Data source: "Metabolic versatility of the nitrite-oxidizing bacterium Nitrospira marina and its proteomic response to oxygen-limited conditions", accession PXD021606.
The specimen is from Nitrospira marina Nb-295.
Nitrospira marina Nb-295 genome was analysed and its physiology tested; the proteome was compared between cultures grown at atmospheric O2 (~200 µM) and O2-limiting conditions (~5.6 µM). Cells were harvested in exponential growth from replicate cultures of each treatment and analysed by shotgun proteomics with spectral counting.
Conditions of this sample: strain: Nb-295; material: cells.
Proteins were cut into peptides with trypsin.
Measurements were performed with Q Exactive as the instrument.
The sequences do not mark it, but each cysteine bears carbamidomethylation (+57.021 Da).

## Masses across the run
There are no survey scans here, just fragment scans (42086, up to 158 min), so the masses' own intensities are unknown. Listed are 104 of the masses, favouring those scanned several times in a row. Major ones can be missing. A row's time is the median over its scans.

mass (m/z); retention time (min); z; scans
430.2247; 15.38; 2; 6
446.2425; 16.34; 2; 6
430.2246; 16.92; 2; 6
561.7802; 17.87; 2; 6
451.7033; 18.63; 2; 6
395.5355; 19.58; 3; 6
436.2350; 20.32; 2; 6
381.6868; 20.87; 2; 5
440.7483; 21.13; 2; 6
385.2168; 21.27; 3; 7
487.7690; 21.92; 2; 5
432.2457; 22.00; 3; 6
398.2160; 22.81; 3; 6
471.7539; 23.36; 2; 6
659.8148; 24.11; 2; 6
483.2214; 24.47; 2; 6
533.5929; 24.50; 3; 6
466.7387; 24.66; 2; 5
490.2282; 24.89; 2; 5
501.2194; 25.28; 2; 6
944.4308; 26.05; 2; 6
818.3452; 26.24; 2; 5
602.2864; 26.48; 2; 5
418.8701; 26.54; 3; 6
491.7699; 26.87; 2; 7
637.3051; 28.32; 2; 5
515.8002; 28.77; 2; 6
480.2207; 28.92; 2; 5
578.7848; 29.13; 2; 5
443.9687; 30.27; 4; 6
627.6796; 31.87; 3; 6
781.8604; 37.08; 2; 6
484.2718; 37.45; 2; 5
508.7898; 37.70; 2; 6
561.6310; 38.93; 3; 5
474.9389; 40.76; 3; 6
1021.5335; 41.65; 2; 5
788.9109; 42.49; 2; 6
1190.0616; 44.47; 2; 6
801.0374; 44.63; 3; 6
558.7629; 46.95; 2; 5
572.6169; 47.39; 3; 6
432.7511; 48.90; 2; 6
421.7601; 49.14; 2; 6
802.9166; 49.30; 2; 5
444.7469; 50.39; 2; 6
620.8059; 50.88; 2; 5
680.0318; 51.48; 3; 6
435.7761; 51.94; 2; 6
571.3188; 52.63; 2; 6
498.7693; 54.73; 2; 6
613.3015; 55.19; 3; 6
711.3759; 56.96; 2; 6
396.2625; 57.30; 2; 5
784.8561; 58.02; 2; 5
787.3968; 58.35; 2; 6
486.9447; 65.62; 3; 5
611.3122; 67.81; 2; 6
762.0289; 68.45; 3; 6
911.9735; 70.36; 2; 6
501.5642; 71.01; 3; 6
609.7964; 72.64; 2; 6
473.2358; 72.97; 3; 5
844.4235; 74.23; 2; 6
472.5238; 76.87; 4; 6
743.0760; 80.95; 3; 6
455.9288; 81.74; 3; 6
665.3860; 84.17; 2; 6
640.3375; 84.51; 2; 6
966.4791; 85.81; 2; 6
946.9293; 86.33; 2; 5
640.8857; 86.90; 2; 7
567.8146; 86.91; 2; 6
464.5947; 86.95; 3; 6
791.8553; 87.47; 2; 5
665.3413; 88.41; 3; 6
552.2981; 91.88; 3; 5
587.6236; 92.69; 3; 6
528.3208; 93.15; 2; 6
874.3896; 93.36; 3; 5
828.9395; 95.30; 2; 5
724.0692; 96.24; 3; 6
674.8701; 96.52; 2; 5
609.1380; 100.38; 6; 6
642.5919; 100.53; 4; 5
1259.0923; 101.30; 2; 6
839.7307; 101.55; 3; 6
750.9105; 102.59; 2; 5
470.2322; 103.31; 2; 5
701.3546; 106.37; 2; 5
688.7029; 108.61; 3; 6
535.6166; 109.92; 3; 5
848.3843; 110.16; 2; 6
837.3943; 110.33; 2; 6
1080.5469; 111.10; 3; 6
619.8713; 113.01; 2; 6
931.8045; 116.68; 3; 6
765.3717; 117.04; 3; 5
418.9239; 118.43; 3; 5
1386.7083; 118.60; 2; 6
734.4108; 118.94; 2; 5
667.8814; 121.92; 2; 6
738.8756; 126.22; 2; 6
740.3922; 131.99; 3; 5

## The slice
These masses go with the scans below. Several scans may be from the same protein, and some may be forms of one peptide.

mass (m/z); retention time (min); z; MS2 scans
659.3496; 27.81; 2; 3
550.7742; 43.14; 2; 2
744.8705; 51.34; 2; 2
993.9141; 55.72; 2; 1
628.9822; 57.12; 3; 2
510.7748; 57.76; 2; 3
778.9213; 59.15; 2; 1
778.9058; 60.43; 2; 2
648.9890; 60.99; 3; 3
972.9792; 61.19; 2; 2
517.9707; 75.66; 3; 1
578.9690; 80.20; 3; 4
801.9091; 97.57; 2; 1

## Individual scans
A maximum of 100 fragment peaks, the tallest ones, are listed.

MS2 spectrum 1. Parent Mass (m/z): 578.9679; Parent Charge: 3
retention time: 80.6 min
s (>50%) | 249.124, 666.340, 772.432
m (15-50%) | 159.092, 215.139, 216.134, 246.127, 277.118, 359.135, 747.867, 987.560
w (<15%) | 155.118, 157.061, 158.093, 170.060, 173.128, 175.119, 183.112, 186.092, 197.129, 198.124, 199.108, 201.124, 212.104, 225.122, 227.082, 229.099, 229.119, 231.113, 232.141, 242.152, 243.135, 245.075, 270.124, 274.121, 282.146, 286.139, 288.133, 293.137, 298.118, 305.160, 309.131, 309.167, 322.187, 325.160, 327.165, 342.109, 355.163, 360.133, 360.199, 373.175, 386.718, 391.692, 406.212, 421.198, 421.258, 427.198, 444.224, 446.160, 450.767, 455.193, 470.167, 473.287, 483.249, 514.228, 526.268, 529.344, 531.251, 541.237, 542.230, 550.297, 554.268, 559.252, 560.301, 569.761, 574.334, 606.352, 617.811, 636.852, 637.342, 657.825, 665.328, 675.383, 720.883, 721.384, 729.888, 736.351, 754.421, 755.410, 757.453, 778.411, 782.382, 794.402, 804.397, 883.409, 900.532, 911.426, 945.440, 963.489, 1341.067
Ions assigned: 772.432 -> y7; 249.124 -> a2; 159.092 -> imm. W; 215.139 -> int TL; 277.118 -> b2; 359.135 -> int WGD; 216.134 -> int SK; 987.560 -> y9; 175.119 -> y1; 729.888 -> y13++; 675.383 -> y6; 900.532 -> y8; 197.129 -> int TL-H2O; 636.852 -> y12++; 473.287 -> y4; 574.334 -> y5; 754.421 -> y7-H2O; 201.124 -> int LS; 360.199 -> y3; 198.124 -> int SK-H2O; 386.718 -> y7++; 232.141 -> y2; 158.093 -> y1-NH3; 286.139 -> int GDL; 945.440 -> b8-H2O; 755.410 -> y7-NH3; 721.384 -> y13-NH3++; 183.112 -> int LS-H2O; 794.402 -> y14++; 450.767 -> y8++; 720.883 -> y13-H2O++; 373.175 -> int GDLS; 199.108 -> int PT; 229.119 -> int DL; 173.128 -> int LS-CO; 242.152 -> int LQ
What it could be:
* FEWGDLSKPTTLQGR (confidence 99%)

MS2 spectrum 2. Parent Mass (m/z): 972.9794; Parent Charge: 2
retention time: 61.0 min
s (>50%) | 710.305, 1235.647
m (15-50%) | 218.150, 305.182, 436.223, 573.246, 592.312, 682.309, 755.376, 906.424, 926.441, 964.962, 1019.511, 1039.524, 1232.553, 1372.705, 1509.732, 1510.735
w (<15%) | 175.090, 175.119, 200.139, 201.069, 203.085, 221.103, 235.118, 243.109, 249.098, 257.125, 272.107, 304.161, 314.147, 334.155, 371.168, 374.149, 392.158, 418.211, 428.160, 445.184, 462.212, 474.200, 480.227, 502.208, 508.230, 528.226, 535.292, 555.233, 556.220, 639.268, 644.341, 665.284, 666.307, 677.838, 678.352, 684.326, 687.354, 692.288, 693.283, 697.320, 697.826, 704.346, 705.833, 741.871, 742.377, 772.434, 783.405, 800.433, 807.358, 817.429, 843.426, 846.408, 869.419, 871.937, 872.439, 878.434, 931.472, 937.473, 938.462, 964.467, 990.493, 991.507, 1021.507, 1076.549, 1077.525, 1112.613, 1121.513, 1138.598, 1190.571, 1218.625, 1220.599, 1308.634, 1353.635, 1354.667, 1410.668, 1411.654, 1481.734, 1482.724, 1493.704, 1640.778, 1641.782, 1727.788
Ions assigned: 1235.647 -> y12; 710.305 -> b7; 682.309 -> a7; 305.182 -> y3; 436.223 -> y4; 926.441 -> y9; 906.424 -> b9; 218.150 -> y2; 1039.524 -> y10; 1019.511 -> b10; 592.312 -> y6; 1372.705 -> y13; 1510.735 -> b15 isotope; 1509.732 -> b15; 573.246 -> b6; 964.962 -> precursor-NH3++ isotope; 755.376 -> y7; 693.283 -> b7-NH3; 1190.571 -> b12; 1410.668 -> b14; 445.184 -> b5; 964.467 -> precursor-NH3++; 872.439 -> y17++ isotope; 243.109 -> int GGQ; 705.833 -> b14++; 1641.782 -> b16 isotope; 556.220 -> b6-NH3; 1353.635 -> b13; 175.090 -> a2; 1218.625 -> y12-NH3; 871.937 -> y17++; 1640.778 -> b16; 203.085 -> b2; 1138.598 -> y11; 692.288 -> b7-H2O; 535.292 -> y5; 807.358 -> b8; 878.434 -> a9; 314.147 -> int GQQ; 697.826 -> b14-NH3++ isotope; 869.419 -> y8; 644.341 -> int PVLGNY; 418.211 -> y4-H2O; 697.320 -> b14-NH3++; 374.149 -> int MGGQ; 200.139 -> y2-H2O; 555.233 -> b6-H2O; 257.125 -> int QQ; 428.160 -> b5-NH3; 742.377 -> y14-NH3++; 1481.734 -> a15; 371.168 -> int GGQQ; 1021.507 -> y10-H2O; 235.118 -> int HP; 392.158 -> int GNYG; 1727.788 -> b17; 843.426 -> y16++
What it could be:
* AMGGQQHPVLGNYGVMSAK (confidence 99%)

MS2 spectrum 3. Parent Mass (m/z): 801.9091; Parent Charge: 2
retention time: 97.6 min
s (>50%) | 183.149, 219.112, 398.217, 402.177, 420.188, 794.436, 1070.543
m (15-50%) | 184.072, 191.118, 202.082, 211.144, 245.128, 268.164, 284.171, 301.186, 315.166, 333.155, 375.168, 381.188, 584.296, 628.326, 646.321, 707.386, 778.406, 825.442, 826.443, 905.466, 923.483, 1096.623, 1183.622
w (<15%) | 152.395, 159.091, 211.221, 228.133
Ions assigned: 794.436 -> y6; 1070.543 -> y8; 402.177 -> b4-H2O; 219.112 -> b2; 420.188 -> b4; 398.217 -> y3; 183.149 -> int PI-CO; 333.155 -> b3; 191.118 -> a2; 211.144 -> int PI; 202.082 -> int NS; 584.296 -> y4; 1183.622 -> y9; 284.171 -> y2; 905.466 -> y7-H2O; 923.483 -> y7; 381.188 -> y3-NH3; 315.166 -> int NSI; 184.072 -> int NS-H2O; 159.091 -> imm. W
What it could be:
* FANSIFEPIWNHK (confidence 99%)

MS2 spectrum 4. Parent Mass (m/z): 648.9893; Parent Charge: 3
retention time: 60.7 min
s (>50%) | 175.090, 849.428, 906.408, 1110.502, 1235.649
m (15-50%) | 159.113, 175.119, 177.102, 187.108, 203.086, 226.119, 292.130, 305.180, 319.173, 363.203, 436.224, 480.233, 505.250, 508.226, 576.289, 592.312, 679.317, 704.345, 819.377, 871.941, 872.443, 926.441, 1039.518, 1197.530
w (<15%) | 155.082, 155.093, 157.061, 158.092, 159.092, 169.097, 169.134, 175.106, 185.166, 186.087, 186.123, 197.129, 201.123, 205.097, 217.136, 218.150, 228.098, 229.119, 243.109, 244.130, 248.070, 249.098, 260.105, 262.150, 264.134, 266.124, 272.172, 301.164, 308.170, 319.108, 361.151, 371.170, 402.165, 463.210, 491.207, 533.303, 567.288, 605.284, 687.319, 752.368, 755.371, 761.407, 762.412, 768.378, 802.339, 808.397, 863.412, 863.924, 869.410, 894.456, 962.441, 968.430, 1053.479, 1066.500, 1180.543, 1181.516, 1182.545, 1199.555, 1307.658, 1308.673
The same neutral mass as scan 2, at another charge and at about the same time. Shared peaks include scan 2's y4, y6, y7, y8, y9, y10, y12 and y17++.
Ions assigned: 175.090 -> a2; 906.408 -> b9; 1235.649 -> y12; 872.443 -> y17++ isotope; 305.180 -> y3; 203.086 -> b2; 871.941 -> y17++; 926.441 -> y9; 436.224 -> y4; 1039.518 -> y10; 592.312 -> y6; 218.150 -> y2; 201.123 -> y2-NH3; 755.371 -> y7; 869.410 -> y8; 243.109 -> int GGQ; 863.412 -> y17-NH3++; 371.170 -> int GGQQ; 260.105 -> b3
What it could be:
* AMGGQQHPVLGNYGVMSAK (confidence 99%)

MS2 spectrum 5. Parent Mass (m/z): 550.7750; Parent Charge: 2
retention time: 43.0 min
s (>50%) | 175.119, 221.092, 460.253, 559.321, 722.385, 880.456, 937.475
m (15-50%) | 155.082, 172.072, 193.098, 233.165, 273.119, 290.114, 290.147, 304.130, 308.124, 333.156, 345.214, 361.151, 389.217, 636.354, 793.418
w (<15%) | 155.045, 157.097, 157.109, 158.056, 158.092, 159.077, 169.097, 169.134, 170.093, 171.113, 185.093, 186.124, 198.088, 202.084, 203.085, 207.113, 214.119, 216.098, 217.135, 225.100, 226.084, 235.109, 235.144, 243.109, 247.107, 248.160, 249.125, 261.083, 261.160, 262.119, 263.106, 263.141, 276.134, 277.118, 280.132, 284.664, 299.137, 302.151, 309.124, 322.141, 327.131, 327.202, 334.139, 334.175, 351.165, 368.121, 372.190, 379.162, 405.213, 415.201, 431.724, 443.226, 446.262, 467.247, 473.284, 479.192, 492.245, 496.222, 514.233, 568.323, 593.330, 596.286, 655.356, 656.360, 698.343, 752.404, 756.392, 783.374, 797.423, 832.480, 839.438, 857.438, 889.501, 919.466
Ions assigned: 559.321 -> y5; 722.385 -> y6; 460.253 -> y4; 221.092 -> b2; 175.119 -> y1; 937.475 -> y9; 880.456 -> y8; 793.418 -> y7; 290.114 -> b3-H2O; 308.124 -> b3; 193.098 -> a2; 361.151 -> b4-H2O; 389.217 -> y3; 273.119 -> y2-NH3; 304.130 -> int SAY-H2O; 290.147 -> y2; 198.088 -> int GSA-H2O; 379.162 -> b4; 235.144 -> int YV-CO; 351.165 -> a4; 919.466 -> y9-H2O; 334.175 -> int AYV; 263.141 -> int YV; 158.092 -> y1-NH3; 171.113 -> int VA; 322.141 -> int SAY; 443.226 -> y4-NH3; 159.077 -> int SA; 216.098 -> int GSA; 207.113 -> int AY-CO; 235.109 -> int AY; 372.190 -> y3-NH3; 405.213 -> int AYVA; 431.724 -> y8-H2O++; 157.109 -> y1-H2O; 280.132 -> a3
What it could be:
* YGSAYVAVDR (confidence 99%)

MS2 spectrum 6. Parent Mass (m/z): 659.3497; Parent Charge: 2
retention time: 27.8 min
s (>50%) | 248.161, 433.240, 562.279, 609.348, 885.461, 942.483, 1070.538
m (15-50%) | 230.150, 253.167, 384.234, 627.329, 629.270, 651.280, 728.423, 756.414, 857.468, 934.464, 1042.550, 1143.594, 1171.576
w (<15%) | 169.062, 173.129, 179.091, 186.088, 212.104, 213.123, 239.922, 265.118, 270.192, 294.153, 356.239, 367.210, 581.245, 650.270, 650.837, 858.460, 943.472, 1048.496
Ions assigned: 248.161 -> y2; 562.279 -> y5; 1070.538 -> b9; 609.348 -> b5; 885.461 -> b7; 942.483 -> b8; 433.240 -> y4; 253.167 -> b2-NH3; 756.414 -> b6; 934.464 -> y8; 384.234 -> b3; 230.150 -> y2-H2O; 857.468 -> a7; 728.423 -> a6; 1171.576 -> b10; 1143.594 -> a10; 367.210 -> b3-NH3; 270.192 -> b2; 356.239 -> a3; 650.837 -> precursor-NH3++; 1048.496 -> y9; 212.104 -> int NP; 186.088 -> int GQ
What it could be:
* VR(+14.02)NPQFEGQTK (confidence 90%)

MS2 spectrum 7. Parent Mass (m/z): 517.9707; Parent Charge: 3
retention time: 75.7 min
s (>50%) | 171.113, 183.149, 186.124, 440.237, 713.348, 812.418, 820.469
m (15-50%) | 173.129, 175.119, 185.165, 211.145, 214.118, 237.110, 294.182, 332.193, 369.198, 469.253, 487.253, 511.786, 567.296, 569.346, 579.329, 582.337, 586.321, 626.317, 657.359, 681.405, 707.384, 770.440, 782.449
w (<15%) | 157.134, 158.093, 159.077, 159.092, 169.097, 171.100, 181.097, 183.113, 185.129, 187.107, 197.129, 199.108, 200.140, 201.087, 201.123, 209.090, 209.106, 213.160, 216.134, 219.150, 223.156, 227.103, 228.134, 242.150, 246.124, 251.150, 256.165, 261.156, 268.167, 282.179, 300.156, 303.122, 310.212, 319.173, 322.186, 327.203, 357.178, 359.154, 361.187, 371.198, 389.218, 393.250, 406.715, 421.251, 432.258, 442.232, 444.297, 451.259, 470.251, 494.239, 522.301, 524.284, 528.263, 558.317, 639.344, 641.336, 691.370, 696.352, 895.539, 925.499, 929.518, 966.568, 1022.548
Ions assigned: 186.124 -> y2-H2O; 582.337 -> y6; 782.449 -> y8; 469.253 -> y5; 657.359 -> b7; 332.193 -> y4; 586.321 -> b6; 487.253 -> b5; 770.440 -> b8; 681.405 -> y7; 261.156 -> y3; 300.156 -> int AEV; 895.539 -> y9; 359.154 -> int SAAE; 966.568 -> y10; 199.108 -> b2-NH3; 639.344 -> b7-H2O; 187.107 -> y2-NH3; 216.134 -> b2; 322.186 -> int LHA
What it could be:
* KSAAEVALTVLHAGGK (confidence 99%)

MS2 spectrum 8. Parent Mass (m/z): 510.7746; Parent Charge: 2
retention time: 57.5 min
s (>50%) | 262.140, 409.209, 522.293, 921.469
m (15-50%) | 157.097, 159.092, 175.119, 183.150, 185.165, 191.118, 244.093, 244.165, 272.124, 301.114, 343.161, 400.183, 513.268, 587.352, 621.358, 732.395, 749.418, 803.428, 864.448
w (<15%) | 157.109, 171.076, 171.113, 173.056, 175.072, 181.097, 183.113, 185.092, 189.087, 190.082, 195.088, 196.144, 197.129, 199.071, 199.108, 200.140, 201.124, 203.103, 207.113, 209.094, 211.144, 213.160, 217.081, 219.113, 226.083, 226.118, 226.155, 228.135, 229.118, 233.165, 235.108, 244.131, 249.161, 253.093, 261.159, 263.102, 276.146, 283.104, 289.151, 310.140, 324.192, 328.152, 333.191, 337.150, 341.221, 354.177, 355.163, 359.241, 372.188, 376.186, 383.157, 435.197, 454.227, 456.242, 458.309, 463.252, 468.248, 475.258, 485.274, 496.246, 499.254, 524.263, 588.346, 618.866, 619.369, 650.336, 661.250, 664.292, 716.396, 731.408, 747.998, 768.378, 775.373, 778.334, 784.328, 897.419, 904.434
Ions assigned: 921.469 -> y8; 409.209 -> y3; 522.293 -> y4; 262.140 -> y2; 400.183 -> b4; 301.114 -> int GDQ; 157.097 -> b2; 244.093 -> int DQ; 864.448 -> y7; 621.358 -> y5; 185.165 -> int VL-CO; 732.395 -> y6-NH3; 343.161 -> int DQV; 749.418 -> y6; 272.124 -> b3; 213.160 -> int VL; 372.188 -> a4; 904.434 -> y8-NH3; 200.140 -> int QV-CO; 173.056 -> int GD; 233.165 -> int LF-CO; 456.242 -> int DQVL; 244.131 -> a3; 228.135 -> int QV; 376.186 -> int LFD; 383.157 -> b4-NH3; 731.408 -> y6-H2O; 499.254 -> b5; 235.108 -> int FD-CO; 261.159 -> int LF; 263.102 -> int FD; 341.221 -> int QVL; 475.258 -> int VLFD
What it could be:
* VGDQVLFDK (confidence 99%)

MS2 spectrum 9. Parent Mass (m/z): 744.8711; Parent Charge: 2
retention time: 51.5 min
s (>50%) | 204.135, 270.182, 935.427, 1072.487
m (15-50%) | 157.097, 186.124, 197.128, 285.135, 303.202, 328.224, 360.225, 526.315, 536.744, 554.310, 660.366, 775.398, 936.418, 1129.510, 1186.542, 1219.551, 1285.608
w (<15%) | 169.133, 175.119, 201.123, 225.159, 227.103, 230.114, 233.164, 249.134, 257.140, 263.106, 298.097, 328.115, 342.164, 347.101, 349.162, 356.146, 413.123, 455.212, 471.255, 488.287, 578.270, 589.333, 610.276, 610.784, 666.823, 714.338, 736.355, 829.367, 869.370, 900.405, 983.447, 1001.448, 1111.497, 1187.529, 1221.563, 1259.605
Ions assigned: 204.135 -> y2; 935.427 -> y9; 270.182 -> b3; 1072.487 -> y10; 1186.542 -> b11; 360.225 -> y4; 536.744 -> y10++; 526.315 -> a5; 285.135 -> int FH; 186.124 -> y2-H2O; 157.097 -> b2; 1219.551 -> y11; 775.398 -> y8; 303.202 -> y3; 1129.510 -> b10; 554.310 -> b5; 1285.608 -> b12; 660.366 -> y7; 900.405 -> b8; 829.367 -> b7; 1001.448 -> b9; 589.333 -> y6; 610.276 -> y11++; 298.097 -> int HC; 413.123 -> int HCD; 983.447 -> b9-H2O; 666.823 -> y12++; 1111.497 -> b10-H2O; 714.338 -> b6; 471.255 -> y5-NH3; 736.355 -> precursor-NH3++; 347.101 -> int CDA; 257.140 -> int FH-CO; 488.287 -> y5; 230.114 -> int TQ
What it could be:
* GVLFHCDATQGVGK (confidence 99%)

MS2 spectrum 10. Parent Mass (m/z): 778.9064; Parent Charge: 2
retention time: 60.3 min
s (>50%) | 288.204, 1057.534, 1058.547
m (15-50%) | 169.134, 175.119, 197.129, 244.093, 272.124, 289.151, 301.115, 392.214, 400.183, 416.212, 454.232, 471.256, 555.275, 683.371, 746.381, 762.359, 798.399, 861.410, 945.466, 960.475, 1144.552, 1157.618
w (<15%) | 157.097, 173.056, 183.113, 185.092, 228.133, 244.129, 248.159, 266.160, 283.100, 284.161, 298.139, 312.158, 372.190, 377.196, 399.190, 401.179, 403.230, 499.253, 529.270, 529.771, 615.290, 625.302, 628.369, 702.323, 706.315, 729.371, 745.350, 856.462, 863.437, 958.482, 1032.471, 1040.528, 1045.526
Ions assigned: nothing assigned
What it could be: no peptide assigned

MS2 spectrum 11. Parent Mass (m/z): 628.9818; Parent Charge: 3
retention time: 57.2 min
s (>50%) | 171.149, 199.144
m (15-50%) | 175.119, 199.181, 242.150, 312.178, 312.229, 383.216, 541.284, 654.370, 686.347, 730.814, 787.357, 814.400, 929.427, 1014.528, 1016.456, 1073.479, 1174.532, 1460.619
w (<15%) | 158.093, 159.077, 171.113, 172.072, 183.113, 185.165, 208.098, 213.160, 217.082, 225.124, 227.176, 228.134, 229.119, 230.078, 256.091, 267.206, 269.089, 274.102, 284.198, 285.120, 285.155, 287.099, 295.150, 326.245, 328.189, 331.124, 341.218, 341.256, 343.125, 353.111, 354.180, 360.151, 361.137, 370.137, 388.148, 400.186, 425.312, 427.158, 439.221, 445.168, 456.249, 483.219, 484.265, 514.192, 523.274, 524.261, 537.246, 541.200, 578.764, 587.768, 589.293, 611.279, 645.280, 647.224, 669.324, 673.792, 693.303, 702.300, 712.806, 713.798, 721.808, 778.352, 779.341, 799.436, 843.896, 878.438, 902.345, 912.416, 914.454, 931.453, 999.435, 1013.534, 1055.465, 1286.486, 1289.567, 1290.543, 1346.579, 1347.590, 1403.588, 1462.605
Ions assigned: 199.144 -> b2; 171.149 -> a2; 541.284 -> y5; 730.814 -> y15++; 1073.479 -> y10; 199.181 -> int II-CO; 312.229 -> b3; 175.119 -> y1; 814.400 -> y7; 787.357 -> y16++; 1174.532 -> y11; 929.427 -> y8; 1460.619 -> y15; 383.216 -> y3; 312.178 -> y2; 1016.456 -> y9; 654.370 -> y6; 287.099 -> int GGGD; 587.768 -> y11++; 227.176 -> int II; 484.265 -> y4; 721.808 -> y15-H2O++; 213.160 -> int VI; 702.300 -> y14++; 673.792 -> y13++; 185.165 -> int VI-CO; 171.113 -> int IG; 217.082 -> int DT; 843.896 -> y17++; 645.280 -> y12++; 172.072 -> int GGG; 230.078 -> int GGD; 578.764 -> y11-H2O++; 256.091 -> int GDT-H2O; 331.124 -> int GGDT; 537.246 -> y10++; 523.274 -> y5-H2O; 524.261 -> y5-NH3; 1055.465 -> y10-H2O; 778.352 -> y16-H2O++; 1289.567 -> y12; 341.218 -> int IIGG; 1347.590 -> y13 isotope; 228.134 -> int IGG; 159.077 -> int TG; 693.303 -> y14-H2O++; 158.093 -> y1-NH3; 295.150 -> y2-NH3; 425.312 -> b4; 1346.579 -> y13; 999.435 -> y9-NH3; 1403.588 -> y14; 285.155 -> int IGGG; 284.198 -> int IIG; 274.102 -> int GDT; 361.137 -> int DTGS; 326.245 -> int VII
What it could be:
* VVIIGGGDTGSDCLGTAHR (confidence 99%)

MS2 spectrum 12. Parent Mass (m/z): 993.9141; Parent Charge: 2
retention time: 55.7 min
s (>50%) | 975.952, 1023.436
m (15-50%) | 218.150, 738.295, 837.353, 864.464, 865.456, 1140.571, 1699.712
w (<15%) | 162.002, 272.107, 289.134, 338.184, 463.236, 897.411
Ions assigned: 1023.436 -> y8; 738.295 -> y6; 837.353 -> y7; 218.150 -> y2; 463.236 -> y4; 272.107 -> b2-NH3; 289.134 -> b2
What it could be:
* CKGCAQCVWVCDNMAK (confidence 90%)

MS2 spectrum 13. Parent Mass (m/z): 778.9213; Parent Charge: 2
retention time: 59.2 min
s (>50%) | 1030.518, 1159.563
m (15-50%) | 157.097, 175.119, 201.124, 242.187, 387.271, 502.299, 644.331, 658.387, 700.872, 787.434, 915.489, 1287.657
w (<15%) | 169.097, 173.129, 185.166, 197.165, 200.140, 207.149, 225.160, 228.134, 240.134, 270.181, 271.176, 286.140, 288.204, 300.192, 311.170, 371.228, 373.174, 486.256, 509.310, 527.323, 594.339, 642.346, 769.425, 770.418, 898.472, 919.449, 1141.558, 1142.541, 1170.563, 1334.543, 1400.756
Ions assigned: 1159.563 -> y10; 1030.518 -> y9; 242.187 -> a3; 387.271 -> y3; 658.387 -> y6; 1287.657 -> y11; 915.489 -> y8; 175.119 -> y1; 644.331 -> y11++; 787.434 -> y7; 157.097 -> b2; 700.872 -> y12++; 502.299 -> y4; 1141.558 -> y10-H2O; 527.323 -> b5; 898.472 -> y8-NH3; 270.181 -> b3; 642.346 -> b6; 1142.541 -> y10-NH3; 1400.756 -> y12; 288.204 -> y2; 509.310 -> b5-H2O; 486.256 -> int LKED; 373.174 -> int KED; 769.425 -> y7-H2O; 371.228 -> int LKE; 286.140 -> int EGV; 1170.563 -> b11; 271.176 -> y2-NH3
What it could be:
* GVLKEDQEGVDVLR (confidence 99%)

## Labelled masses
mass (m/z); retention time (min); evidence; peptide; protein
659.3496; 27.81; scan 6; VR(+14.02)NPQFEGQTK; gyrB
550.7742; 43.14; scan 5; YGSAYVAVDR; forE
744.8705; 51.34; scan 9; GVLFHCDATQGVGK; iscS
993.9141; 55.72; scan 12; CKGCAQCVWVCDNMAK; forE
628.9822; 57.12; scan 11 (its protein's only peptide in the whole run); VVIIGGGDTGSDCLGTAHR; gltD (rests on one peptide)
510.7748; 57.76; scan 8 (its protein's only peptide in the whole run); VGDQVLFDK; groS (rests on one peptide)
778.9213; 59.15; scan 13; GVLKEDQEGVDVLR; Uncharacterized protein (A0ABN7LDM9)
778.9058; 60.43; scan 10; unlabelled; -
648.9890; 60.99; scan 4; AMGGQQHPVLGNYGVMSAK; Ubiquinol oxidase (Electrogenic, proton-motive force generating) (A0ABN7LFD5)
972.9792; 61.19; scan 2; AMGGQQHPVLGNYGVMSAK; Ubiquinol oxidase (Electrogenic, proton-motive force generating) (A0ABN7LFD5)
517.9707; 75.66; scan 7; KSAAEVALTVLHAGGK; gyrB
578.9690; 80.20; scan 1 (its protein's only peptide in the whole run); FEWGDLSKPTTLQGR; Uncharacterized protein (A0ABN7KWG7) (rests on one peptide)
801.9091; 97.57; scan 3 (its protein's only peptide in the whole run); FANSIFEPIWNHK; zwf1 (rests on one peptide)

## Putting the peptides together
- Scans 5 and 12: 2 peptides of 2-oxoglutarate:ferredoxin oxidoreductase, epsilon subunit (forE, A0A0K2G817, Nitrospira moscoviensis). These scans cover residues 44-69 of its 107 residues.
- Scans 6 and 7: 2 peptides of DNA gyrase subunit B (gyrB, A0A0K2G792, Nitrospira moscoviensis). These scans cover residues 97-112 and 335-345 of its 822 residues.